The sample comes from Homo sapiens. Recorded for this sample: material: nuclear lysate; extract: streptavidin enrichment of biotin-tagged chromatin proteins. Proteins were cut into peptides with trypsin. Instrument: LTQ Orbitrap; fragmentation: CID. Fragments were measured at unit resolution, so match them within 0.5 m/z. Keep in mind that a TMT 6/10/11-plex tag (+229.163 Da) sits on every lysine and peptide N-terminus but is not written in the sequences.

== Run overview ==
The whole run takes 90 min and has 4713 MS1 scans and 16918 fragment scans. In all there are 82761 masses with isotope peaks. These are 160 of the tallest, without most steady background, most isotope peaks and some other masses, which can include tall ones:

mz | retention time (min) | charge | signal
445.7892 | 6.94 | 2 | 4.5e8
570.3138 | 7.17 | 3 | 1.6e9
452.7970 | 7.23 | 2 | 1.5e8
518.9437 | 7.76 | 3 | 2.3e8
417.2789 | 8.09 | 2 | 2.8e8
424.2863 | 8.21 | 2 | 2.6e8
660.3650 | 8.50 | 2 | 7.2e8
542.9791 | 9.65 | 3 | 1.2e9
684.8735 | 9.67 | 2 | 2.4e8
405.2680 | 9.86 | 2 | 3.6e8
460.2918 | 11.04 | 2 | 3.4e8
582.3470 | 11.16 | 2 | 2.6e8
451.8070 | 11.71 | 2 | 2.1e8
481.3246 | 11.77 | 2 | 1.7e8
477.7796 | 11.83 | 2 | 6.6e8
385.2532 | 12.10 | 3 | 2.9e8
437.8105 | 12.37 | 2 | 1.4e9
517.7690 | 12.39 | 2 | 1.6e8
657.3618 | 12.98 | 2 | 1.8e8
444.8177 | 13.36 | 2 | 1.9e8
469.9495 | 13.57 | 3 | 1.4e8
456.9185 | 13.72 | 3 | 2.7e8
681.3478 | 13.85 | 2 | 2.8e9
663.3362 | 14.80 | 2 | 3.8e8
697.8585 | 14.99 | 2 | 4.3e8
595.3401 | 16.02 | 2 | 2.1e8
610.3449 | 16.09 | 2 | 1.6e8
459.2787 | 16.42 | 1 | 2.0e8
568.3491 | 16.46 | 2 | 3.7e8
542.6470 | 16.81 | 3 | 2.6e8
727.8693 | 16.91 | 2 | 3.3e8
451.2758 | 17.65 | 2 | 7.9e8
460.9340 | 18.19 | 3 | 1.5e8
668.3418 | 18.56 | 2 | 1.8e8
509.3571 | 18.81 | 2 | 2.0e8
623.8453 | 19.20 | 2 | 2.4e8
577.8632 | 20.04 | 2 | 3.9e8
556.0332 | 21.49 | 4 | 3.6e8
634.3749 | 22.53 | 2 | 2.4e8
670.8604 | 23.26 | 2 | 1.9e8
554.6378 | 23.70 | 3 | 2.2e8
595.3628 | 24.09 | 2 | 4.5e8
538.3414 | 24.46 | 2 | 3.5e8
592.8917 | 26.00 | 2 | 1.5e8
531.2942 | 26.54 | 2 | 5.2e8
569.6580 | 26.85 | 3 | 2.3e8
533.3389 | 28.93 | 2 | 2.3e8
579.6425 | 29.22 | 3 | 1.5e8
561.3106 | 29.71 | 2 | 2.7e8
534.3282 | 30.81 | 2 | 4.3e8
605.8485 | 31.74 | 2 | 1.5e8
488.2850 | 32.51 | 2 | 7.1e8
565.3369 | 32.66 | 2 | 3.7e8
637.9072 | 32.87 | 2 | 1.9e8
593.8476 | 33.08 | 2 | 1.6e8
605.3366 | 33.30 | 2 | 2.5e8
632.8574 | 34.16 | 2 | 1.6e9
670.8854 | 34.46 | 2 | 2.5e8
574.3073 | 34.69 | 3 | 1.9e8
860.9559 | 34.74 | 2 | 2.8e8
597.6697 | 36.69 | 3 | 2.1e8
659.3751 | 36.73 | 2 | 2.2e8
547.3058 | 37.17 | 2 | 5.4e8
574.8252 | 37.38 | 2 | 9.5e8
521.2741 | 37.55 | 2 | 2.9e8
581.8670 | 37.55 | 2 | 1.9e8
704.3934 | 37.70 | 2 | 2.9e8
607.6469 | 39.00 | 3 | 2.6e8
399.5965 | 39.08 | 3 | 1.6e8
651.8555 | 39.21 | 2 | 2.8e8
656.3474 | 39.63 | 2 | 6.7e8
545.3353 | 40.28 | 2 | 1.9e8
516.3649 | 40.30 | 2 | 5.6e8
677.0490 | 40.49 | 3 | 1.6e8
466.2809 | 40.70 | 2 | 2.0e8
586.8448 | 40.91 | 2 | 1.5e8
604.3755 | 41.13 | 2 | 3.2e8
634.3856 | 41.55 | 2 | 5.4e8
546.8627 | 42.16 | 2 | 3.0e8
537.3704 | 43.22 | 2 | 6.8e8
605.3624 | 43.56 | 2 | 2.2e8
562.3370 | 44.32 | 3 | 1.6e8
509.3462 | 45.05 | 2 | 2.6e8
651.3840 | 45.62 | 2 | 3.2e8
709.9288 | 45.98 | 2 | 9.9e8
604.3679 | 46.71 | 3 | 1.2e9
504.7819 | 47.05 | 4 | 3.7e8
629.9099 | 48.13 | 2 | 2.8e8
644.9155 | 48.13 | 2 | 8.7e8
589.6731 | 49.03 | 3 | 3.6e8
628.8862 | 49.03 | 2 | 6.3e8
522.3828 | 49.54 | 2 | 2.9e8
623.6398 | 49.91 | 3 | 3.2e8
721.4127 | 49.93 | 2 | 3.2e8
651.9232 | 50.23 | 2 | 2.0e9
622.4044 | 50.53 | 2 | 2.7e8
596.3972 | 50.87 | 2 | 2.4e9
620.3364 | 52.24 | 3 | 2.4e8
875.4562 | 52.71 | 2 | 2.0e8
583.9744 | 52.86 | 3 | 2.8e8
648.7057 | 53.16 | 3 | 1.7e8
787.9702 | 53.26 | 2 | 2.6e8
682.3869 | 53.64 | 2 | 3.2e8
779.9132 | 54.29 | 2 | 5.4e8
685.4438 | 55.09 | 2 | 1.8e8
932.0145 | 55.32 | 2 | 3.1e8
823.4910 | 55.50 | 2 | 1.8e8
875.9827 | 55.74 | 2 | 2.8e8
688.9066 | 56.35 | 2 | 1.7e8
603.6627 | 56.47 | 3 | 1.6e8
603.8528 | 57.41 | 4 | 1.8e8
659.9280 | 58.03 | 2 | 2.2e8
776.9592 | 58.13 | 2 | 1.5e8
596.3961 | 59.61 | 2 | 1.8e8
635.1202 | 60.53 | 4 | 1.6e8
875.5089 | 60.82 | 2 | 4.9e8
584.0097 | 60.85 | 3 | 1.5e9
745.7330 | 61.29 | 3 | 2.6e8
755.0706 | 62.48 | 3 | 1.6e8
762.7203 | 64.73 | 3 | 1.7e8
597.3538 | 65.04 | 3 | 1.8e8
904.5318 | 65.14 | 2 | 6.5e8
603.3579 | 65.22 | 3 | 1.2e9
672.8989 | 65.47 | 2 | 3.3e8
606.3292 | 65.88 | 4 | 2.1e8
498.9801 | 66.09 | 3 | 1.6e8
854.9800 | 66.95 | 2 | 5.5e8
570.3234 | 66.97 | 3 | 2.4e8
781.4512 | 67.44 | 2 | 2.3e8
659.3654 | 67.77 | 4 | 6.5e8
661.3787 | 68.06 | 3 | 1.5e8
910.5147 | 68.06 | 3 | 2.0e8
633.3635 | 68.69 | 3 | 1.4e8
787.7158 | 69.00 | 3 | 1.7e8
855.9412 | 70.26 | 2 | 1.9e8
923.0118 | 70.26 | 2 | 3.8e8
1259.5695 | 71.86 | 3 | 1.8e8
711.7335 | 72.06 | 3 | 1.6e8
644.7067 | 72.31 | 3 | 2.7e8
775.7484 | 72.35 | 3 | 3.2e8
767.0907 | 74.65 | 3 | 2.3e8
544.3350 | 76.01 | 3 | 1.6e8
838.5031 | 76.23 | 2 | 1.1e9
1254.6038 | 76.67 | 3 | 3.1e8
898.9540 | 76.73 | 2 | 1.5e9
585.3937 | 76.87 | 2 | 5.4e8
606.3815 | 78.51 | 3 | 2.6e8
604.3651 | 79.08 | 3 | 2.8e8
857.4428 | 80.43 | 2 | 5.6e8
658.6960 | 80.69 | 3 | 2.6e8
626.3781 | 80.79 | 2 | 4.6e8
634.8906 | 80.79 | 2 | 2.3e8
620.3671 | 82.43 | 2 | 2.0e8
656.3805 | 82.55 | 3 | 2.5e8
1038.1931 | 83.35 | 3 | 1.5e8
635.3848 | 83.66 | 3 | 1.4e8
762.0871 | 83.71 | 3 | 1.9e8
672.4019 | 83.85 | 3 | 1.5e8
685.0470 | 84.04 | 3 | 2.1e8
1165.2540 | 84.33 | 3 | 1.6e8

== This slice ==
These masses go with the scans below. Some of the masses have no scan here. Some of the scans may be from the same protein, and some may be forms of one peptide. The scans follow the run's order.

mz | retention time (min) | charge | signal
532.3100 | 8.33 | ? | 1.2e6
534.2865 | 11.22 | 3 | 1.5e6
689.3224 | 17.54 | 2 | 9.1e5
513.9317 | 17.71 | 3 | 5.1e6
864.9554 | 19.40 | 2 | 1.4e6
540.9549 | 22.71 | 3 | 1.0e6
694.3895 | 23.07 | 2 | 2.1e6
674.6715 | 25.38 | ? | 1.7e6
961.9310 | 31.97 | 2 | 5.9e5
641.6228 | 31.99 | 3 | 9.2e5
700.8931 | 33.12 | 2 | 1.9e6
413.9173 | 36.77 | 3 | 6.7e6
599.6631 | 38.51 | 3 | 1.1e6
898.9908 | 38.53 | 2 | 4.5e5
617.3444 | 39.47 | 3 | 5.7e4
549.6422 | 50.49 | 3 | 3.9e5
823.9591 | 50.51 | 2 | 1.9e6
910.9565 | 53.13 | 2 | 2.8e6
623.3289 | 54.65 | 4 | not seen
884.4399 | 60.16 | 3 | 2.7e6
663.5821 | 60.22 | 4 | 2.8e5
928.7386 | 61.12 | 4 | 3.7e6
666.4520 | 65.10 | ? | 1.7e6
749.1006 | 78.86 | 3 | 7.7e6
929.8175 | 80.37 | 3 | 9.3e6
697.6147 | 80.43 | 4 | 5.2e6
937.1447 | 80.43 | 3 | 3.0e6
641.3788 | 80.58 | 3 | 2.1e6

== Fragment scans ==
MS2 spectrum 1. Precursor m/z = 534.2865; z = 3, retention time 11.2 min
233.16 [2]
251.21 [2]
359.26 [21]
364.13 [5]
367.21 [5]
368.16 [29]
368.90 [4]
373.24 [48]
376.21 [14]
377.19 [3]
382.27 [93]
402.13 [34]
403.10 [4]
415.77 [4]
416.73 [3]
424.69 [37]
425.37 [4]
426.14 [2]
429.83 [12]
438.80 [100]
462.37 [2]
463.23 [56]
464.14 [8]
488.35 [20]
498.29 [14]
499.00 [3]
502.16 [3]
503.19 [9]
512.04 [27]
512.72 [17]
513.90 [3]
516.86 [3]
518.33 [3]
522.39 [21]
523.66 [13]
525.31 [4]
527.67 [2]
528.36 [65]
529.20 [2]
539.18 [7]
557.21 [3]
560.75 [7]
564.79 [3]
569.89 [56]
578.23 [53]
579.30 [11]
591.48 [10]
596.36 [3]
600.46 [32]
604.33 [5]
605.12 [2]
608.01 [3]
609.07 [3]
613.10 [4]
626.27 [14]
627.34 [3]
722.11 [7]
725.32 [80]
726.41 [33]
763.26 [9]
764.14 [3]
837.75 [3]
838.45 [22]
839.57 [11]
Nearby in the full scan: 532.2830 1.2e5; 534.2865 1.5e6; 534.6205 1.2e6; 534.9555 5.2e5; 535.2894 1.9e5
Peak assignments: {"y1 +K": 376.21, "y2 +S": 463.23, "y3 +D": 578.23, "y4 +F": 725.32, "y5 +L": 838.45, "y6++ +H": 488.35, "y8++ +HS": 600.46, "b2 +GD": 402.13, "b3 +H": 539.18, "b4 +S": 626.27, "b5 +H": 763.26, "b5++": 382.27, "b6++ +L": 438.80, "b7++ +F": 512.04, "b8++ +D": 569.89, "y1-NH3": 359.26, "y8-H2O++": 591.48, "b5-H2O++": 373.24, "b6-H2O++": 429.83, "b7-H2O++": 503.19, "precursor-H2O+++": 528.36, "y1 iso1": 377.19, "b2 iso1": 403.10, "y2 iso1": 464.14, "y3 iso1": 579.30, "b4 iso1": 627.34, "y4 iso1": 726.41, "b5 iso1": 764.14, "y5 iso1": 839.57}
Ranked matches:
  GDHSHLFDSK (prob. 99%)
Protein: RNA-binding protein 12B (RBM12B, Q8IXT5)

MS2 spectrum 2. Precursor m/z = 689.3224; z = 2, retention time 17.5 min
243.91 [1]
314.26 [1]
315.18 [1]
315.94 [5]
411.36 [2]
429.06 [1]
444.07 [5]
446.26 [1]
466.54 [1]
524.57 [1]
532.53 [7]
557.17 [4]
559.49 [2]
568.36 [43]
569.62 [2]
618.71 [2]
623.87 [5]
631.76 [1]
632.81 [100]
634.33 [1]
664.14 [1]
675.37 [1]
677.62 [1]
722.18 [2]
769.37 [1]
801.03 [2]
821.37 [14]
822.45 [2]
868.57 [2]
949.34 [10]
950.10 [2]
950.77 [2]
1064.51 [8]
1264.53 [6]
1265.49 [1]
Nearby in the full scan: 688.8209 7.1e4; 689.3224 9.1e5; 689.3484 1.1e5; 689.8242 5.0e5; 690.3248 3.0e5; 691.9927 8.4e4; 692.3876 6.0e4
Peak assignments: no assignments
Ranked matches: unassigned

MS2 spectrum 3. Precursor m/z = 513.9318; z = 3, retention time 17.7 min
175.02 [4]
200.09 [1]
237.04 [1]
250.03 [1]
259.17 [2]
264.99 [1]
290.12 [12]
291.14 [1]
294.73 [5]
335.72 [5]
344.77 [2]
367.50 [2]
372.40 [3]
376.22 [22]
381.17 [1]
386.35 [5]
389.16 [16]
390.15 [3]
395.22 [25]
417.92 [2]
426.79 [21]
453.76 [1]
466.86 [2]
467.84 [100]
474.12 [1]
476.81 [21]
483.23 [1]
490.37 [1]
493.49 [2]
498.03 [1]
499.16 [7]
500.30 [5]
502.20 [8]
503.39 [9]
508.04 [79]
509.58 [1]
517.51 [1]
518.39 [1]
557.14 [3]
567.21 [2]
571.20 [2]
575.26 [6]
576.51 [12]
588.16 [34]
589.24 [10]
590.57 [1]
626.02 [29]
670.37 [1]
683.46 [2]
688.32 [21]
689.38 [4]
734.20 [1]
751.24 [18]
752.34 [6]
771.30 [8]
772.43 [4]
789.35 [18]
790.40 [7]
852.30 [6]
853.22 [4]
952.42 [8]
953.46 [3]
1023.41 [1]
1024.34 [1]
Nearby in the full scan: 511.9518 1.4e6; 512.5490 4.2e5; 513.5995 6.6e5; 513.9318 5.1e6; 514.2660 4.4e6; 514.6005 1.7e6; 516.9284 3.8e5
Peak assignments: {"y1 +R": 175.02, "y2 +D": 290.12, "y3 +V": 389.16, "y4++ +Q": 259.17, "y5 +A": 588.16, "y5++": 294.73, "y6 +Y": 751.24, "y6++": 376.22, "y7 +T": 852.30, "y7++": 426.79, "b3 +DET": 575.26, "b4 +L": 688.32, "b5 +T": 789.35, "b5++": 395.22, "b6 +Y": 952.42, "b6++": 476.81, "b8++ +AQ": 576.51, "b9++ +V": 626.02, "b10++ +D": 683.46, "y4-H2O": 499.16, "y5-NH3": 571.20, "b3-H2O": 557.14, "b5-H2O": 771.30, "b6-H2O++": 467.84, "b7-H2O++": 503.39, "precursor-H2O+++": 508.04, "y3 iso1": 390.15, "y5 iso1": 589.24, "b4 iso1": 689.38, "y6 iso1": 752.34, "b5-H2O iso1": 772.43, "b5 iso1": 790.40, "y7 iso1": 853.22, "b6 iso1": 953.46}
Ranked matches:
  DETLTYAQVDR (prob. 99%)
Protein: Long-chain fatty acid transport protein 2 (SLC27A2, O14975)

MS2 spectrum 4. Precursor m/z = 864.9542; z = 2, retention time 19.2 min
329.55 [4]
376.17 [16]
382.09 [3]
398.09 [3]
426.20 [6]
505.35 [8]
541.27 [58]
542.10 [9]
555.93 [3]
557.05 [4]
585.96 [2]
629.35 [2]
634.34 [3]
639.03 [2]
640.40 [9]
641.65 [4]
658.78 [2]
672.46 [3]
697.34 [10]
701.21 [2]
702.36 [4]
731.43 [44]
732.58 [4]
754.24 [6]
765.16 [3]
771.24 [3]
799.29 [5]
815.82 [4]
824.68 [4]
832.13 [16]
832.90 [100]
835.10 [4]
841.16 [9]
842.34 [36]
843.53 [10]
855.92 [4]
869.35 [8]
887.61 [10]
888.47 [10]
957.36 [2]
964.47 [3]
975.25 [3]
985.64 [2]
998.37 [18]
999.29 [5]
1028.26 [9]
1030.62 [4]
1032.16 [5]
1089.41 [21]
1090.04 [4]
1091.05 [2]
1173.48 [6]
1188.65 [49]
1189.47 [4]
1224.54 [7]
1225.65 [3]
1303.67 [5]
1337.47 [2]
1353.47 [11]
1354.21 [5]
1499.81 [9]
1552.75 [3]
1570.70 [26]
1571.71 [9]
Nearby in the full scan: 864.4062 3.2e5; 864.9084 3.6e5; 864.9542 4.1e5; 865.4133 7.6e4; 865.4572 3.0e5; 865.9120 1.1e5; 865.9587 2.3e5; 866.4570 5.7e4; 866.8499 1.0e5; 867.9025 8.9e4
Peak assignments: {"y1 +K": 376.17, "y2 +E": 505.35, "y3 +E": 634.34, "y4 +P": 731.43, "y8": 1089.41, "y9 +V": 1188.65, "y10 +D": 1303.67, "b2 +PV": 426.20, "b3 +D": 541.27, "b4 +V": 640.40, "b5 +G": 697.34, "b6 +G": 754.24, "b7 +D": 869.35, "b8 +E": 998.37, "b10 +PE": 1224.54, "b11 +E": 1353.47, "y5-H2O": 842.34, "y6-H2O": 957.36, "a2": 398.09, "precursor-H2O++": 855.92, "b3 iso1": 542.10, "y4 iso1": 732.58, "y5-H2O iso1": 843.53, "b8 iso1": 999.29, "y9 iso1": 1189.47, "b10 iso1": 1225.65}
Ranked matches:
  PVDVGGDEPEEK (prob. 99%)
Protein: Nuclear autoantigenic sperm protein (NASP, P49321)

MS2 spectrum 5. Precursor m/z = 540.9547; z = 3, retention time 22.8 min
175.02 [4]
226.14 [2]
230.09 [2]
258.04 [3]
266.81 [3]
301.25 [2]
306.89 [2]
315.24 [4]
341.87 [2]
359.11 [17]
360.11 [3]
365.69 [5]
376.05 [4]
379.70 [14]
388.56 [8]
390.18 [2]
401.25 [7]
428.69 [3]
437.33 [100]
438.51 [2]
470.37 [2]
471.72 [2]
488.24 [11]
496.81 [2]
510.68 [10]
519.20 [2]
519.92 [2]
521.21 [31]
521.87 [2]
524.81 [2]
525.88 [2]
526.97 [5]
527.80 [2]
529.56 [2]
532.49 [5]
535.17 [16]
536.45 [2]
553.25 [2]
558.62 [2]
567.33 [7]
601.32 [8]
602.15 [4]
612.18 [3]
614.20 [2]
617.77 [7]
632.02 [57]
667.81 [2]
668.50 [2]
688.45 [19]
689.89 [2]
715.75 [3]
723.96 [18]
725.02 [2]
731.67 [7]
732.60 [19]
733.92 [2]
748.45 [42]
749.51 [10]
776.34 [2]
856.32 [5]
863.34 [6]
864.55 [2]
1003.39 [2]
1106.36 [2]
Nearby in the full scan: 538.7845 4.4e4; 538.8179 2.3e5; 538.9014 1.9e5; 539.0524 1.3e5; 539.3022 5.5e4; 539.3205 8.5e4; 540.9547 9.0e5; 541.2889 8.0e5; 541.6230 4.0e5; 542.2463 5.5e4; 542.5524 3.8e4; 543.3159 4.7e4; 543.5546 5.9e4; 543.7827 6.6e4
Peak assignments: {"y1 +R": 175.02, "y4 +EIA": 488.24, "y6 +FI": 748.45, "y7 +D": 863.34, "b2++ +ER": 258.04, "b3++ +N": 315.24, "b4++ +E": 379.70, "b5++ +D": 437.33, "b6++ +F": 510.68, "b7++ +I": 567.33, "b9++ +EI": 688.45, "b10++ +A": 723.96, "y6-H2O++": 365.69, "b3-NH3": 612.18, "b5-NH3": 856.32, "b1 or y3": 359.11, "y10++ or b8++": 632.02, "precursor-H2O+++": 535.17, "y6 iso1": 749.51}
Ranked matches:
  ERNEDFIEIAR (prob. 99%)
Protein: Synaptojanin-1 (SYNJ1, O43426)

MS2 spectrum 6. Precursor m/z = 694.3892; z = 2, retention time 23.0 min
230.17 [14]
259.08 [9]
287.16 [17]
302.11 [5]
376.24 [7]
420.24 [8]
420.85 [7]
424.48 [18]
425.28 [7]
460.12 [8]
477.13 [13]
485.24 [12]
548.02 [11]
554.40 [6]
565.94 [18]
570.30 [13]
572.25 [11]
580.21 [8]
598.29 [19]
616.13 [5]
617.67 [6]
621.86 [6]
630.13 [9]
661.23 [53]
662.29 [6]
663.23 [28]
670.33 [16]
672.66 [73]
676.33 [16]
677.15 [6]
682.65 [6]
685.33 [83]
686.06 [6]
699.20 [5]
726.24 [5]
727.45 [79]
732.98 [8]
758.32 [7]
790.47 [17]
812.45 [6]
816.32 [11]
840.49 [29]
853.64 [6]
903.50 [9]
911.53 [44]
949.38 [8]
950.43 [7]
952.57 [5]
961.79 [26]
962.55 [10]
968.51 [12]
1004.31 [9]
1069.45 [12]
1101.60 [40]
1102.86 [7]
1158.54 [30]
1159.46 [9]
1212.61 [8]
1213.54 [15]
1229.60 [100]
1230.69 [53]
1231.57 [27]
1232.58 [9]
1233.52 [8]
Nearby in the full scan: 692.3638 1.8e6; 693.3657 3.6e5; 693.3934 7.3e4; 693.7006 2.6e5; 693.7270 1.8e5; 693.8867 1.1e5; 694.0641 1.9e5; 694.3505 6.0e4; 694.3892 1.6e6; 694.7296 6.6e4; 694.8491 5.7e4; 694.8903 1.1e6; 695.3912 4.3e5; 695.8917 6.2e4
Peak assignments: {"y4": 420.24, "y5 +G": 477.13, "y6 +A": 548.02, "y7 +L": 661.23, "y8 +E": 790.47, "y9 +L": 903.50, "y10 +T": 1004.31, "y11 +P": 1101.60, "b1 +G": 287.16, "b3 +PT": 485.24, "b4 +L": 598.29, "b5 +E": 727.45, "b6 +L": 840.49, "b7 +A": 911.53, "b8 +G": 968.51, "b9 +T": 1069.45, "b11 +GS": 1213.54, "y3-NH3": 302.11, "y5-NH3": 460.12, "b4-H2O": 580.21, "a1": 259.08, "a4": 570.30, "a6": 812.45, "precursor-H2O++": 685.33, "y7 iso1": 662.29}
Ranked matches:
  GPTLELAGTGSR (prob. 99%)
Protein: Putative Polycomb group protein ASXL2 (ASXL2, Q76L83)

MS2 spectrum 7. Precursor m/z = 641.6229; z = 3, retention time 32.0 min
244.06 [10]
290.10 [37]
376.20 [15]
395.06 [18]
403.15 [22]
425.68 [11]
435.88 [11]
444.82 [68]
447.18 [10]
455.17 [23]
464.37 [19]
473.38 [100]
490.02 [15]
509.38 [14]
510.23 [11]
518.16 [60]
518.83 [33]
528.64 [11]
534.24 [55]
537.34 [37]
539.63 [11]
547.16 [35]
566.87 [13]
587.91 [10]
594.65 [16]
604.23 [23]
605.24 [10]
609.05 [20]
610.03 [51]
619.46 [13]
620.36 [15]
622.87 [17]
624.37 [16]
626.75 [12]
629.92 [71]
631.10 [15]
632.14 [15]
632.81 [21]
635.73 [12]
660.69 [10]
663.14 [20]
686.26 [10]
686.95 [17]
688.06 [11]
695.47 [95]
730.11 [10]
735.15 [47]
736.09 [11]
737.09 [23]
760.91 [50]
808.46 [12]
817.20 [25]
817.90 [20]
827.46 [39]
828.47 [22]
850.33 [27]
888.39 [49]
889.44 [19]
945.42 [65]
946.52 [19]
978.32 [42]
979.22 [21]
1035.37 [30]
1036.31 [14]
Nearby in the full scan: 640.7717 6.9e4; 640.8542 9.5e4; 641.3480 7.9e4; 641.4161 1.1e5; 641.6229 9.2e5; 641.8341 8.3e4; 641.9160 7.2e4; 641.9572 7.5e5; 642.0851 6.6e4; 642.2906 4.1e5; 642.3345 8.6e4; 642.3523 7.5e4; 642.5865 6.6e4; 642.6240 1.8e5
Peak assignments: {"y2 +DR": 290.10, "y3 +I": 403.15, "y4 +M": 534.24, "y5 +E": 663.14, "y7 +PQ": 888.39, "y7++": 444.82, "y8 +G": 945.42, "y8++": 473.38, "y9++ +Q": 537.34, "y10++ +D": 594.65, "y11++ +M": 660.69, "b3 +EGM": 547.16, "b4 +G": 604.23, "b5 +M": 735.15, "b6 +D": 850.33, "b7 +Q": 978.32, "b8 +G": 1035.37, "b8++": 518.16, "b9++ +P": 566.87, "b11++ +QE": 695.47, "b12++ +M": 760.91, "b13++ +I": 817.20, "b11-H2O++": 686.26, "b13-H2O++": 808.46, "precursor-H2O+++": 635.73, "b4 iso1": 605.24, "b5 iso1": 736.09, "y7 iso1": 889.44, "y8 iso1": 946.52, "b7 iso1": 979.22, "b8 iso1": 1036.31}
Ranked matches:
  EGMGMDQGPQEMIDR (prob. 99%)
Protein: MAP kinase-activating death domain protein (MADD, Q8WXG6)

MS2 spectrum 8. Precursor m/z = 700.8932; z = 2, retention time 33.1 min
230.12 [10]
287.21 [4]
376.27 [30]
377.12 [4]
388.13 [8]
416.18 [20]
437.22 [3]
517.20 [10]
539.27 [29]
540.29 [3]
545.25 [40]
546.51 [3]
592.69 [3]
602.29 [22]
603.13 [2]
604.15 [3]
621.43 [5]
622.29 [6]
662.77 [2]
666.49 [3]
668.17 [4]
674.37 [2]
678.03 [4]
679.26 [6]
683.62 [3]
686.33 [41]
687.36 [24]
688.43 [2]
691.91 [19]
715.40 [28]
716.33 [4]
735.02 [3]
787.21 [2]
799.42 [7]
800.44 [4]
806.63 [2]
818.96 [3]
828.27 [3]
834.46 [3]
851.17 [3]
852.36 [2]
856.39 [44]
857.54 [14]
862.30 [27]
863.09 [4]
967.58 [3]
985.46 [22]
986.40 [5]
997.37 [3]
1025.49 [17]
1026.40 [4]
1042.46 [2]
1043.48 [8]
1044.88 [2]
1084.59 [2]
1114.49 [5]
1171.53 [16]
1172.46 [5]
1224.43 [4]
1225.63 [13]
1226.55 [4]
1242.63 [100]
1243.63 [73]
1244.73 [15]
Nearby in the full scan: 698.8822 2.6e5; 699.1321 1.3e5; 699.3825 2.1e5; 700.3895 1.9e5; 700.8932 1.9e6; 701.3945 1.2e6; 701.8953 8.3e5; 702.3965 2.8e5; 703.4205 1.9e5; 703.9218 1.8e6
Peak assignments: {"y1 +K": 376.27, "y2 +Y": 539.27, "y3 +F": 686.33, "y4 +I": 799.42, "y5 +G": 856.39, "y6 +E": 985.46, "y7 +E": 1114.49, "b1 +G": 287.21, "b2 +E": 416.18, "b3 +E": 545.25, "b4 +G": 602.29, "b5 +I": 715.40, "b6 +F": 862.30, "b7 +Y": 1025.49, "y6-H2O": 967.58, "a2": 388.13, "a3": 517.20, "precursor-H2O++": 691.91, "y1 iso1": 377.12, "y2 iso1": 540.29, "b4 iso1": 603.13, "b5 iso1": 716.33, "y4 iso1": 800.44, "y5 iso1": 857.54, "y6 iso1": 986.40, "b7 iso1": 1026.40}
Ranked matches:
  GEEGIFYK (prob. 99%)
Protein: Putative Polycomb group protein ASXL2 (ASXL2, Q76L83)

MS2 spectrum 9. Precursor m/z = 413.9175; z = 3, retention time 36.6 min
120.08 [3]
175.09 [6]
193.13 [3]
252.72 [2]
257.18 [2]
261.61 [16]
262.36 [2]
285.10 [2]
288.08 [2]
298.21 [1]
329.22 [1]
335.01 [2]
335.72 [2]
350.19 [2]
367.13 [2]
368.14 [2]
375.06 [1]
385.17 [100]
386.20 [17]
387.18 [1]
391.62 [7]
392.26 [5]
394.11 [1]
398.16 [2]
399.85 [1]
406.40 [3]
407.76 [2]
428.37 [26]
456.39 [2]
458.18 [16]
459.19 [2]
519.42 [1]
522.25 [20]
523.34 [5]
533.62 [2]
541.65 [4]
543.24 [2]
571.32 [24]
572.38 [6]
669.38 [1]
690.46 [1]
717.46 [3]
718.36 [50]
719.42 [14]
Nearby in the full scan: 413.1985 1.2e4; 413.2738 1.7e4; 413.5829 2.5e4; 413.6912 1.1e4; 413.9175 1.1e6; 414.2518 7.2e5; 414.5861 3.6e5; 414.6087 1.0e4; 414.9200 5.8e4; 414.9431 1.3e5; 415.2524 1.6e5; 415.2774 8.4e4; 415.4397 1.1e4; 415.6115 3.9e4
Peak assignments: {"y1 +R": 175.09, "y2 +L": 288.08, "y3 +P": 385.17, "y3++": 193.13, "y4 +H": 522.25, "y4++": 261.61, "y5++ +F": 335.01, "y6++ +I": 391.62, "b2 +VE": 458.18, "b3 +I": 571.32, "b4 +F": 718.36, "b5++ +H": 428.37, "y3-H2O": 367.13, "imm F": 120.08, "y3 iso1": 386.20, "b2 iso1": 459.19, "y4 iso1": 523.34, "b3 iso1": 572.38, "b4 iso1": 719.42}
Ranked matches:
  VEIFHPLR (prob. 99%)
Protein: Mitochondrial fission regulator 2 (MTFR2, Q6P444)

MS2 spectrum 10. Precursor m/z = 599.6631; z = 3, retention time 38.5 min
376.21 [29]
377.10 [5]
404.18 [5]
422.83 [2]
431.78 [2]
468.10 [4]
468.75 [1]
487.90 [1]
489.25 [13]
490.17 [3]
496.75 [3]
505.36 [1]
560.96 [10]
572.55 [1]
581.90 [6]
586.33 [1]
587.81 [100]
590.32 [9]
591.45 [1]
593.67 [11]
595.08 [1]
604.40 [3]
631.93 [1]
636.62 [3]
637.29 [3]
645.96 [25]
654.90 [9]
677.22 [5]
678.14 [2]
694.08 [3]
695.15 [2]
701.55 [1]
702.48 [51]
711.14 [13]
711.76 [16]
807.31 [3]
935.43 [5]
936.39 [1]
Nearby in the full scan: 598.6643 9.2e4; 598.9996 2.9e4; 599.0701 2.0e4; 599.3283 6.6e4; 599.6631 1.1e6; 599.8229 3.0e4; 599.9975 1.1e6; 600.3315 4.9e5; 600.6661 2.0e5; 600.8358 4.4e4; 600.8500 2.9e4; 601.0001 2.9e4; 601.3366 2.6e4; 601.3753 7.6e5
Peak assignments: {"y1 +K": 376.21, "y2 +L": 489.25, "y3 +T": 590.32, "y6++ +GQS": 431.78, "b5": 807.31, "b6 +Q": 935.43, "b6++": 468.10, "b7++ +G": 496.75, "b8++ +Q": 560.96, "b9++ +S": 604.40, "b10++ +T": 654.90, "b11++ +L": 711.76, "y6-H2O++": 422.83, "b10-H2O++": 645.96, "b11-H2O++": 702.48, "a2": 404.18, "precursor-H2O+++": 593.67, "y1 iso1": 377.10, "y2 iso1": 490.17, "y3 iso1": 591.45, "b6 iso1": 936.39}
Ranked matches:
  DSFDLQGQSTLK (prob. 99%)
Protein: Synaptojanin-1 (SYNJ1, O43426)

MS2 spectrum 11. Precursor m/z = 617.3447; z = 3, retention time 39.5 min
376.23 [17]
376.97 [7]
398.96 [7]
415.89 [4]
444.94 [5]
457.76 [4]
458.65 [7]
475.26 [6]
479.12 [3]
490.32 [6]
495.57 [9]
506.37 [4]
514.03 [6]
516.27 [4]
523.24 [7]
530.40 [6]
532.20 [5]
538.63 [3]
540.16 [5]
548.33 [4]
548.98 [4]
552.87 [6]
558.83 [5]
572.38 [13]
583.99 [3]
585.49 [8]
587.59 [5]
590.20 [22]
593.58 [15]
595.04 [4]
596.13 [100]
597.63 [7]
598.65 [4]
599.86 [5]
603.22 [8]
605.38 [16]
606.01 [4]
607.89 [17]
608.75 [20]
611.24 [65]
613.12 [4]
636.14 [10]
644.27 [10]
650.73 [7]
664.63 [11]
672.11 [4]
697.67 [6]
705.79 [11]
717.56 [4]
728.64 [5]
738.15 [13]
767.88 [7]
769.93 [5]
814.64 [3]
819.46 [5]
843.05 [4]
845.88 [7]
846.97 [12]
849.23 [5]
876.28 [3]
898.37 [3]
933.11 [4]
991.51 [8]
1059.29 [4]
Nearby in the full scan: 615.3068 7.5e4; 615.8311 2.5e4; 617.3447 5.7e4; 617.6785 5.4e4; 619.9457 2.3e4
Peak assignments: no assignments
Ranked matches: unknown

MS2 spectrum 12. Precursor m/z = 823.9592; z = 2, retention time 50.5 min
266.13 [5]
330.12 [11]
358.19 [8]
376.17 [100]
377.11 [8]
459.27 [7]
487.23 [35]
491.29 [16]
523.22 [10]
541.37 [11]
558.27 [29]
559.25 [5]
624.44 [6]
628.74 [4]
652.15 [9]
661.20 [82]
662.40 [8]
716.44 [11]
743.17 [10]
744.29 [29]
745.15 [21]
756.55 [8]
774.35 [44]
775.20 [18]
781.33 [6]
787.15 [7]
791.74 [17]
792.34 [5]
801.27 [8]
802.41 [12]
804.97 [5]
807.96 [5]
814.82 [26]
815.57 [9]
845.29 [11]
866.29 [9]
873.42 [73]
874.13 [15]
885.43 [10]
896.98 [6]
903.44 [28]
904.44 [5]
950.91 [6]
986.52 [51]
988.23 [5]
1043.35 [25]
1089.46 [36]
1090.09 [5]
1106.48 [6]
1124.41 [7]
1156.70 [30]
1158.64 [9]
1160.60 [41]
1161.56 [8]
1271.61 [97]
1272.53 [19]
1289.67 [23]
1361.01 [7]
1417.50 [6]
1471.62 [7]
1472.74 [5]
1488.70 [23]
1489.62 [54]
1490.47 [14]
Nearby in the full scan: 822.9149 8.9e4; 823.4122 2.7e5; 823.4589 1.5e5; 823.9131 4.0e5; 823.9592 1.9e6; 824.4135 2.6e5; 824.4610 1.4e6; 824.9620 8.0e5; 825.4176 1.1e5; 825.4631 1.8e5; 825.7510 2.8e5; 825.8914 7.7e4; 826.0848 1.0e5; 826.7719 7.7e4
Peak assignments: {"y1 +K": 376.17, "y2 +D": 491.29, "y4 +GI": 661.20, "y5 +I": 774.35, "y6 +E": 903.44, "y7 +W": 1089.46, "y8 +A": 1160.60, "y9 +E": 1289.67, "b3 +GAE": 487.23, "b4 +A": 558.27, "b5 +W": 744.29, "b6 +E": 873.42, "b7 +I": 986.52, "b8 +G": 1043.35, "b9 +I": 1156.70, "b10 +D": 1271.61, "y5-H2O": 756.55, "y6-H2O": 885.43, "a2": 330.12, "a3": 459.27, "a5": 716.44, "precursor-H2O++": 814.82, "y1 iso1": 377.11, "b4 iso1": 559.25, "y4 iso1": 662.40, "y5 iso1": 775.20, "y6 iso1": 904.44, "y8 iso1": 1161.56, "b10 iso1": 1272.53}
Ranked matches:
  GAEAWEIGIDK (prob. 99%)
Protein: Isoform 2 of Hexokinase-1 (HK1, P19367-2)

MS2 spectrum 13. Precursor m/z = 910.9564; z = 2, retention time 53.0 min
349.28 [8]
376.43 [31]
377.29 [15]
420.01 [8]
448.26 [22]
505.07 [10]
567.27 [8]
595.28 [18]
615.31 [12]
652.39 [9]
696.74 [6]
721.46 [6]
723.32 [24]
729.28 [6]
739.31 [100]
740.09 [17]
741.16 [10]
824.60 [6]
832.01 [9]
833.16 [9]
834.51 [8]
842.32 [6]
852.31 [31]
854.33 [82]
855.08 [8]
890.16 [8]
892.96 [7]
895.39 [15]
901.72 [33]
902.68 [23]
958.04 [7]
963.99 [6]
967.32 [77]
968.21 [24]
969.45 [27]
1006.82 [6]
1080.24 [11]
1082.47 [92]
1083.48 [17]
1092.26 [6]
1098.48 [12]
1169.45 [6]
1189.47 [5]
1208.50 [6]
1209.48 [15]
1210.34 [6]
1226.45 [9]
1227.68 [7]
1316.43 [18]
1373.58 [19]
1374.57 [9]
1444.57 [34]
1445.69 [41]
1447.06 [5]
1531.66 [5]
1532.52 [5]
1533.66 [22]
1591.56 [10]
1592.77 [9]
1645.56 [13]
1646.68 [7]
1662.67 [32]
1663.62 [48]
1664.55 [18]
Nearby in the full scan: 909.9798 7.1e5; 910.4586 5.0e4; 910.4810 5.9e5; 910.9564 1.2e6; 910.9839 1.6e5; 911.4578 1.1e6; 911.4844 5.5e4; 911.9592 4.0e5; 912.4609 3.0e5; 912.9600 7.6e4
Peak assignments: {"y3 +FEK": 652.39, "y4 +S": 739.31, "y5 +D": 854.33, "y6 +D": 969.45, "y7 +E": 1098.48, "y8 +Q": 1226.45, "y9 +F": 1373.58, "y10 +A": 1444.57, "b2 +FA": 448.26, "b3 +F": 595.28, "b4 +Q": 723.32, "b5 +E": 852.31, "b6 +D": 967.32, "b7 +D": 1082.47, "b8 +S": 1169.45, "b9 +F": 1316.43, "b10 +E": 1445.69, "y4-H2O": 721.46, "y8-H2O": 1208.50, "y8-NH3": 1209.48, "a1": 349.28, "a3": 567.27, "precursor-H2O++": 901.72, "b6 iso1": 968.21, "b7 iso1": 1083.48, "y8-NH3 iso1": 1210.34, "y9 iso1": 1374.57}
Ranked matches:
  FAFQEDDSFEK (prob. 99%)
Protein: Mitochondrial fission regulator 2 (MTFR2, Q6P444)

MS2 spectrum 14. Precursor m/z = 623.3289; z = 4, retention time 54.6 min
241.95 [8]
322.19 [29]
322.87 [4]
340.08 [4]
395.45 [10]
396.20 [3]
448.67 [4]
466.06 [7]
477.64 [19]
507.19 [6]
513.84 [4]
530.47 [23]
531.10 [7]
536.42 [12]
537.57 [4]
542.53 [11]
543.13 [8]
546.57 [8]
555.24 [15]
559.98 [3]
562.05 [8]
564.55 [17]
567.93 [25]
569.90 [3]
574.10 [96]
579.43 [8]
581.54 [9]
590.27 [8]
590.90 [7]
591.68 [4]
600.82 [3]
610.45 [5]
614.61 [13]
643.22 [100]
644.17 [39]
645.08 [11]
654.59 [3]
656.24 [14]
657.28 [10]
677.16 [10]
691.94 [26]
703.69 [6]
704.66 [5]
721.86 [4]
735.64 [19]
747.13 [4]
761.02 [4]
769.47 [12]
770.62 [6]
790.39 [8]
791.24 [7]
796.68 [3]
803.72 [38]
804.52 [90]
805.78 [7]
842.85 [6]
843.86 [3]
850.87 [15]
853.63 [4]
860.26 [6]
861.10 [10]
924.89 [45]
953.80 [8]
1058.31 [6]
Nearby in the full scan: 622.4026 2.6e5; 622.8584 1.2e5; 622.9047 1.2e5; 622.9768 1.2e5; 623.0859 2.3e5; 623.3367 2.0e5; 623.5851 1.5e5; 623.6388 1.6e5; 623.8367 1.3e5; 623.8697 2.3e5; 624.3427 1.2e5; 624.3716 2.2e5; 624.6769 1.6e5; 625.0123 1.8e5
Peak assignments: {"y6": 643.22, "y6++": 322.19, "y10++": 555.24, "y11++ +A": 590.27, "y14++ +MNL": 769.47, "y15++ +Y": 850.87, "y15+++": 567.93, "b6": 790.39, "b10++": 656.24, "b11++ +A": 691.94, "b12++ +S": 735.64, "b13++ +H": 803.72, "b15++ +IQ": 924.89, "y11-H2O++": 581.54, "y6 iso1": 644.17}
Ranked matches:
  TTSSAIYMNLASHIQPGTVNR (prob. 99%)
Protein: Transcriptional repressor p66-beta (GATAD2B, Q8WXI9)

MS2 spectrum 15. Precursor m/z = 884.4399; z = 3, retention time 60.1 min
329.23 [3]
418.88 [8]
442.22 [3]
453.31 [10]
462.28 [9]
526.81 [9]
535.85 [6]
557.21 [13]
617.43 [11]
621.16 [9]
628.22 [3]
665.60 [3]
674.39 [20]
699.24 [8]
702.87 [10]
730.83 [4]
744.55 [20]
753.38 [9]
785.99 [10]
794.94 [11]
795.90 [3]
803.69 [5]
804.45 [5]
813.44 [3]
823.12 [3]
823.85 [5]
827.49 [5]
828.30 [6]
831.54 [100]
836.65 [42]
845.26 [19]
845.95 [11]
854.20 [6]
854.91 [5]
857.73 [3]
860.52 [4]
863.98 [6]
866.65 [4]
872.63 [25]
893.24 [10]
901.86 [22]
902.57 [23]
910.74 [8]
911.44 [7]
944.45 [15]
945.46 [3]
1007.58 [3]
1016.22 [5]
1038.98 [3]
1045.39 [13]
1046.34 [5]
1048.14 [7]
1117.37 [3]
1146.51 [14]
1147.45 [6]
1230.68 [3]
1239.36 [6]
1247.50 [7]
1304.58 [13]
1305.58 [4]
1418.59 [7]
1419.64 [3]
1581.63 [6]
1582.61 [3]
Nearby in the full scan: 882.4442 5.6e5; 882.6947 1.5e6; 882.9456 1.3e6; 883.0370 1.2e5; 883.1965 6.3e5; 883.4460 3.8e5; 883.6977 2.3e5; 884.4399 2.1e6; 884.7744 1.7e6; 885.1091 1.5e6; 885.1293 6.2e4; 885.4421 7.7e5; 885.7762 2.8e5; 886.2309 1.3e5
Peak assignments: {"y5": 621.16, "y7 +PI": 831.54, "y8 +L": 944.45, "y9 +T": 1045.39, "y10 +T": 1146.51, "y11 +T": 1247.50, "y12 +G": 1304.58, "y13 +N": 1418.59, "y14 +Y": 1581.63, "y19++": 1048.14, "b1 +V": 329.23, "b2 +I": 442.22, "b3 +N(+0.98)": 557.21, "b4 +A": 628.22, "b6 +AH": 836.65, "b6++": 418.88, "b7++ +S": 462.28, "b8++ +F": 535.85, "b9++ +Y": 617.43, "b10++ +N": 674.39, "b11++ +G": 702.87, "b12++ +T": 753.38, "b17++": 1016.22, "b19++ +SD": 1117.37, "b21++ +ED": 1239.36, "y7-H2O": 813.44, "y19-H2O++": 1038.98, "b7-H2O++": 453.31, "b12-H2O++": 744.55, "b13-H2O++": 794.94, "b14-H2O++": 845.26, "b15-H2O++": 901.86, "y8 iso1": 945.46, "y9 iso1": 1046.34, "y10 iso1": 1147.45, "y12 iso1": 1305.58, "y13 iso1": 1419.64, "y14 iso1": 1582.61}
Ranked matches:
  VIN(+0.98)AAHSFYNGTTTLPISDEDR (prob. 98%)
Protein: GMP synthase [glutamine-hydrolyzing] (GMPS, P49915)

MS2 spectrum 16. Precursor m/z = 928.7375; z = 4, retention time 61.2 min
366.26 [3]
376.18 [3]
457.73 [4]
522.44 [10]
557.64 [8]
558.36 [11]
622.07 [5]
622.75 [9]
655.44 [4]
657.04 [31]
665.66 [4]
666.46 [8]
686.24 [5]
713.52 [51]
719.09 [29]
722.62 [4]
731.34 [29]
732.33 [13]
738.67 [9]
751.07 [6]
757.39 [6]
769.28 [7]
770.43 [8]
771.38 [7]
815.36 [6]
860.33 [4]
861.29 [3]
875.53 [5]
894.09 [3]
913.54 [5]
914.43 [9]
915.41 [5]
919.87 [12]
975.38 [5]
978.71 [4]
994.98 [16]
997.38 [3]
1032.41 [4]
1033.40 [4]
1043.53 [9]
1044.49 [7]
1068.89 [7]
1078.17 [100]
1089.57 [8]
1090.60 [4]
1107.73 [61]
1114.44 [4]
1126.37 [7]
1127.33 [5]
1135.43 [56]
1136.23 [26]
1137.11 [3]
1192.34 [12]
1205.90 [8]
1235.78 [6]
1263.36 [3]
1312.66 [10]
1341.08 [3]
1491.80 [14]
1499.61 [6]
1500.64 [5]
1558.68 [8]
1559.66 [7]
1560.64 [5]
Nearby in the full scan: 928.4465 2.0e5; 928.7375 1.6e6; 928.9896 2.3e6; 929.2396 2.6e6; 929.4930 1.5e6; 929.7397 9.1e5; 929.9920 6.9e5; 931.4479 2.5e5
Relative to scan 4, this peptide measures about 1983.03 Da heavier. Recurring here: scan 4's y1, y4 and y8.
Peak assignments: {"y1 +K": 376.18, "y4 +PEE": 731.34, "y4++": 366.26, "y5 +E": 860.33, "y6 +D": 975.38, "y7 +G": 1032.41, "y8 +G": 1089.57, "y12": 1499.61, "y14++ +VK": 978.71, "y16+++ +PT": 719.09, "y17++ +D": 1135.43, "b6": 815.36, "b7 +V": 914.43, "b8 +E": 1043.53, "b8++": 522.44, "b9 +A": 1114.44, "b10++ +E": 622.75, "b13 +SLD": 1558.68, "b21++ or b11-H2O": 1312.66, "y4 iso1": 732.33, "b7 iso1": 915.41, "b8 iso1": 1044.49, "y8 iso1": 1090.60, "y12 iso1": 1500.64, "b13 iso1": 1559.66}
Ranked matches:
  QGTAVEVEAESLDPTVKPVDVGGDEPEEK (prob. 99%)
Protein: Nuclear autoantigenic sperm protein (NASP, P49321)

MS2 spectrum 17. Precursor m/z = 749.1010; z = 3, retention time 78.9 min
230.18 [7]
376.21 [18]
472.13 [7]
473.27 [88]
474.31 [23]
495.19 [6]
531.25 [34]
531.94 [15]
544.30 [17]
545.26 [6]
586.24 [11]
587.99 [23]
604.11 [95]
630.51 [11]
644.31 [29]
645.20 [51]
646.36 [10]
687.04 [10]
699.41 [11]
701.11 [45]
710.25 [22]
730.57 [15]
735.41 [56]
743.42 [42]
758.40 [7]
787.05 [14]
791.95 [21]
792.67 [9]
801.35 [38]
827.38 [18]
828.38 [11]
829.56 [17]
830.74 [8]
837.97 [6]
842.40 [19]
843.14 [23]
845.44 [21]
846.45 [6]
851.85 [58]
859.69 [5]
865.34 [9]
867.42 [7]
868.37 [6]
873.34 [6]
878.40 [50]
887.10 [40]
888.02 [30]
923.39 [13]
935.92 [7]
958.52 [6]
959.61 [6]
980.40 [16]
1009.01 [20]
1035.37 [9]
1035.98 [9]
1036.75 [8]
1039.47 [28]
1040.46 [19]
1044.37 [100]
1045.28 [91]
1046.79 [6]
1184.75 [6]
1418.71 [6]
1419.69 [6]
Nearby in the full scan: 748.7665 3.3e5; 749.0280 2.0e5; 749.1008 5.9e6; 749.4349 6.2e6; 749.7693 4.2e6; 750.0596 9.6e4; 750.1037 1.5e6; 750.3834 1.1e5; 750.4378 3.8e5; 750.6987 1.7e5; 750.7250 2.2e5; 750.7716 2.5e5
Peak assignments: {"y1 +K": 376.21, "y2 +P": 473.27, "y3 +A": 544.30, "y4 +T": 645.20, "y5 +L": 758.40, "y6 +S": 845.44, "y7 +I": 958.52, "y9 +LL": 1184.75, "y11 +PD(+21.98)": 1418.71, "y11++": 710.25, "y16++": 923.39, "y17++ +N": 980.40, "b3 +GNA": 472.13, "b5 +GG": 586.24, "b6 +I": 699.41, "b7 +Q": 827.38, "b9++ +PD(+21.98)": 531.25, "b10++ +L": 587.99, "b11++ +L": 644.31, "b12++ +I": 701.11, "b14++ +SL": 801.35, "b15++ +T": 851.85, "b16++ +A": 887.10, "b17++ +P": 935.92, "b13-H2O++": 735.41, "b14-H2O++": 791.95, "b15-H2O++": 842.40, "precursor-H2O+++": 743.42, "y2 iso1": 474.31, "y3 iso1": 545.26, "y4 iso1": 646.36, "b7 iso1": 828.38, "y6 iso1": 846.45, "y11 iso1": 1419.69}
Ranked matches:
  GNAGGIQPDLLISLTAPK, carrying a sodium ion in place of a proton (+21.982 Da) at an undetermined site (prob. 90%)
Protein: NAD(P)H-hydrate epimerase (NAXE, Q8NCW5)

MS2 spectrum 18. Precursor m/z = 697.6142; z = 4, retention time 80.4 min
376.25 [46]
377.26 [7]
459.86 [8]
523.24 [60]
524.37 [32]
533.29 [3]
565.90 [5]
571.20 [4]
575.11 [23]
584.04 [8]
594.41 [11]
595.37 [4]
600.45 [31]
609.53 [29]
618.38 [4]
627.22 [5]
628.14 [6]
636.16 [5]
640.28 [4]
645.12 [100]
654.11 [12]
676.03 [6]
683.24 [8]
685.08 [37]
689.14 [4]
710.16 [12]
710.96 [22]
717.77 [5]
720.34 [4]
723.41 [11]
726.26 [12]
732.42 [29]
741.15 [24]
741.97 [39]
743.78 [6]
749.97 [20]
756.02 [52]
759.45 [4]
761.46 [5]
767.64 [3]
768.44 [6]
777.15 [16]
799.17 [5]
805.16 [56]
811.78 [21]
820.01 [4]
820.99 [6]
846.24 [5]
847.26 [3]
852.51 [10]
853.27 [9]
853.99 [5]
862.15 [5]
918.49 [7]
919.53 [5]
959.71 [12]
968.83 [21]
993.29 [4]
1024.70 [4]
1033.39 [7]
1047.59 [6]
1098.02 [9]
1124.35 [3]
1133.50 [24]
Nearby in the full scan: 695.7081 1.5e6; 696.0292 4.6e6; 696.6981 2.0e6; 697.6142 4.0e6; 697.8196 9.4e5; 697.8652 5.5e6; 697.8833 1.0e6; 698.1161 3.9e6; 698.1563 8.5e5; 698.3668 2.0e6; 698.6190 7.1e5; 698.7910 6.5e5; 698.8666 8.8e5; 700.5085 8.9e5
Peak assignments: {"y1 +K": 376.25, "y2 +F": 523.24, "y3 +A": 594.41, "y4 +E": 723.41, "y5 +E": 852.51, "y8++ +TNV": 584.04, "y10++ +DS": 685.08, "y11++ +L": 741.15, "y12++ +A": 777.15, "b3 +NNL": 571.20, "b6 +SFI": 918.49, "b10++": 654.11, "b16++": 968.83, "b18++ +EE": 1098.02, "b19++ +A": 1133.50, "y11-H2O++": 732.42, "b10-H2O++": 645.12, "b16-H2O++": 959.71, "y1 iso1": 377.26, "y3 iso1": 595.37, "b6 iso1": 919.53}
Ranked matches:
  NNLSFIETSALDSTNVEEAFK (prob. 99%)
Protein: Ras-related protein Rab-11B (RAB11B, Q15907)

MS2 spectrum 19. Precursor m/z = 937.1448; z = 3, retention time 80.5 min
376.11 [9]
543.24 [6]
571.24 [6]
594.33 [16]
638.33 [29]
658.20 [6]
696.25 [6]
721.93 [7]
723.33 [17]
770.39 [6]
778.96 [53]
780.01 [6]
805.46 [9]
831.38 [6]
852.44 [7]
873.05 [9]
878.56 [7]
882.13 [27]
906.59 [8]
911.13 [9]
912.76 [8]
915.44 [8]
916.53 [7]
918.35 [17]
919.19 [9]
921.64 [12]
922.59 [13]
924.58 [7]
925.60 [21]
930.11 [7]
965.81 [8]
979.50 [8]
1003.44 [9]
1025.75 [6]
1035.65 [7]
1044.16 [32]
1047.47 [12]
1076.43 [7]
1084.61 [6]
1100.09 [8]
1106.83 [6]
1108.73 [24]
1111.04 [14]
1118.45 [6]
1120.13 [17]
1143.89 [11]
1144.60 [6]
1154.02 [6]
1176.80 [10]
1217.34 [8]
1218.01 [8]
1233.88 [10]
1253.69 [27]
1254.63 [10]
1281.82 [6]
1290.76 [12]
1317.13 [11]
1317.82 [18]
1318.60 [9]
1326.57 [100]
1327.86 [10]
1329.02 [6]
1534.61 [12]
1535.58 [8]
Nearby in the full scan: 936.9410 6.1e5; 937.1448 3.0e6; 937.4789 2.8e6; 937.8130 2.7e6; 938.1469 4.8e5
Relative to scan 18, the neutral mass is about 21.98 Da heavier. The peaks in common include scan 18's b3, b6, y1, y3, y4 and y5. Moved by the same mass, divided by the ion's charge: that scan's b16++ to 979.50, b18++ to 1108.73, y10++ to 696.25.
Peak assignments: {"y1 +K": 376.11, "y3 +AF": 594.33, "y4 +E": 723.33, "y5 +E": 852.44, "y9": 1253.69, "y10++ +D(+21.98)": 696.25, "y13++ +SAL": 831.38, "y14++ +T": 882.13, "y16++ +IE": 1003.44, "y17++ +F": 1076.43, "y18++ +S": 1120.13, "y19++ +L": 1176.80, "y20++ +N": 1233.88, "b3 +NNL": 571.24, "b4 +S": 658.20, "b5 +F": 805.46, "b6 +I": 918.35, "b7 +E": 1047.47, "b12++": 778.96, "b15++ +STN": 930.11, "b16++ +V": 979.50, "b17++ +E": 1044.16, "b18++ +E": 1108.73, "b19++ +A": 1143.89, "b20++ +F": 1218.01, "y18-H2O++": 1111.04, "a3": 543.24, "b14++ or y14-H2O++": 873.05, "b6 iso1": 919.19, "y9 iso1": 1254.63}
Ranked matches:
  NNLSFIETSALDSTNVEEAFK, carrying a sodium ion in place of a proton (+21.982 Da) at an undetermined site (prob. 90%)
Protein: Ras-related protein Rab-11B (RAB11B, Q15907)

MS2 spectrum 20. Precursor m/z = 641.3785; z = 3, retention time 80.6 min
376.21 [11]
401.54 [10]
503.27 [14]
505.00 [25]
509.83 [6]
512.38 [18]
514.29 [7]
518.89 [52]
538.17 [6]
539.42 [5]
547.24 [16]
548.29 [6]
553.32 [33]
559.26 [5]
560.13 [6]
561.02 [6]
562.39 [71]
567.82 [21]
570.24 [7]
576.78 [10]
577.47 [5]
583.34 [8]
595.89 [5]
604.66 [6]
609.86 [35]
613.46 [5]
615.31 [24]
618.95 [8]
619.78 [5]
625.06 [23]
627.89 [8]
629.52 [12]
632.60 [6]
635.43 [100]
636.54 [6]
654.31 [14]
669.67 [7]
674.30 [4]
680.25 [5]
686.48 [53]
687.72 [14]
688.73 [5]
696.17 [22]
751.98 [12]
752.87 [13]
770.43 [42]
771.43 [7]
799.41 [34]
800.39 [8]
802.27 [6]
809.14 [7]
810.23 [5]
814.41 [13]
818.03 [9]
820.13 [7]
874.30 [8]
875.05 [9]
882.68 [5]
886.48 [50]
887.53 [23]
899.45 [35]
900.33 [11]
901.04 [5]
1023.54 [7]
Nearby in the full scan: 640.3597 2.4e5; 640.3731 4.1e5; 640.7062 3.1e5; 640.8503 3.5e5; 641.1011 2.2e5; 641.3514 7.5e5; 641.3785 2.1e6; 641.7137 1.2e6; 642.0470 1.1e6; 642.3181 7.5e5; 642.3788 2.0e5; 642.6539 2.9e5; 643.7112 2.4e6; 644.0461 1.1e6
Peak assignments: {"y4": 514.29, "y5 +T": 615.31, "y6 +A": 686.48, "y7 +I": 799.41, "y8 +S": 886.48, "y9 +H": 1023.54, "y9++": 512.38, "y10++ +E": 576.78, "b3 +LLN": 570.24, "b5 +AE": 770.43, "b6 +E": 899.45, "b7++ +H": 518.89, "b8++ +S": 562.39, "b9++ +I": 618.95, "b10++ +A": 654.31, "b13++ +TLL": 818.03, "y9-H2O++": 503.27, "y10-H2O++": 567.82, "b9-H2O++": 609.86, "b3-NH3 or b8-H2O++": 553.32, "b12-NH3++ or b12-H2O++": 752.87, "precursor-H2O+++": 635.43, "b5 iso1": 771.43, "y7 iso1": 800.39, "y8 iso1": 887.53, "b6 iso1": 900.33}
Ranked matches:
  LLNAEEHSIATLLLR (prob. 99%)
Protein: NudC domain-containing protein 1 (NUDCD1, Q96RS6)

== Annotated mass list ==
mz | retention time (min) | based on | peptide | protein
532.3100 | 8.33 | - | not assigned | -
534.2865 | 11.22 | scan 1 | GDHSHLFDSK | RBM12B
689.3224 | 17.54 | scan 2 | not assigned | -
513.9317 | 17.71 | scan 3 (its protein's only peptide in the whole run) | DETLTYAQVDR | SLC27A2 (rests on one peptide)
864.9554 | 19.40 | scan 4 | PVDVGGDEPEEK | NASP
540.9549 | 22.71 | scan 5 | ERNEDFIEIAR | SYNJ1
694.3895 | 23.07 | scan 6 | GPTLELAGTGSR | ASXL2
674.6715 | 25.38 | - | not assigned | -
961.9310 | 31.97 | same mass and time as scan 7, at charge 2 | EGMGMDQGPQEMIDR | MADD
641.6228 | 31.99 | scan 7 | EGMGMDQGPQEMIDR | MADD
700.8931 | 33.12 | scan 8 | GEEGIFYK | ASXL2
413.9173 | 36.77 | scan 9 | VEIFHPLR | MTFR2
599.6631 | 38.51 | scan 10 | DSFDLQGQSTLK | SYNJ1
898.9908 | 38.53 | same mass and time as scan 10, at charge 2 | DSFDLQGQSTLK | SYNJ1
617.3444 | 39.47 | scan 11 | not assigned | -
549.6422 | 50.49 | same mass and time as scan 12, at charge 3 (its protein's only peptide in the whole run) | GAEAWEIGIDK | HK1 (rests on one peptide)
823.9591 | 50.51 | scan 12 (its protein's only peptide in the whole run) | GAEAWEIGIDK | HK1 (rests on one peptide)
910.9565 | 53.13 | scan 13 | FAFQEDDSFEK | MTFR2
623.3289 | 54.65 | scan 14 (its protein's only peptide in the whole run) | TTSSAIYMNLASHIQPGTVNR | GATAD2B (rests on one peptide)
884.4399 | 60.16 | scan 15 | VIN(+0.98)AAHSFYNGTTTLPISDEDR | GMPS
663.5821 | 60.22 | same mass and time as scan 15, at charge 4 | VIN(+0.98)AAHSFYNGTTTLPISDEDR | GMPS
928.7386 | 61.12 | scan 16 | QGTAVEVEAESLDPTVKPVDVGGDEPEEK | NASP
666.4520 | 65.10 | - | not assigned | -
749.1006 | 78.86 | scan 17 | GNAGGIQPDLLISLTAPK plus a sodium ion in place of a proton (+21.982 Da), site not determined | NAXE
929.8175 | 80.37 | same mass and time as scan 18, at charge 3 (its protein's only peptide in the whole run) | NNLSFIETSALDSTNVEEAFK | RAB11B (rests on one peptide)
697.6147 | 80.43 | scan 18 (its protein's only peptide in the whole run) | NNLSFIETSALDSTNVEEAFK | RAB11B (rests on one peptide)
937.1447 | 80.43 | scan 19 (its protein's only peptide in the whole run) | NNLSFIETSALDSTNVEEAFK plus a sodium ion in place of a proton (+21.982 Da), site not determined | RAB11B (rests on one peptide)
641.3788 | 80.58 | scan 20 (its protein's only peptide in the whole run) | LLNAEEHSIATLLLR | NUDCD1 (rests on one peptide)

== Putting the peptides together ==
- Scans 4 and 16: 2 peptides of Nuclear autoantigenic sperm protein (NASP, P49321). These scans cover residues 289-317 of its 788 residues.
- Scans 5 and 10: 2 peptides of Synaptojanin-1 (SYNJ1, O43426). These scans cover residues 699-709 and 1463-1474 of its 1573 residues.
- Scans 6 and 8: 2 peptides of Putative Polycomb group protein ASXL2 (ASXL2, Q76L83). These scans cover residues 66-73 and 726-737 of its 1435 residues.
- Scans 9 and 13: 2 peptides of Mitochondrial fission regulator 2 (MTFR2, Q6P444). These scans cover residues 105-112 and 321-331 of its 385 residues.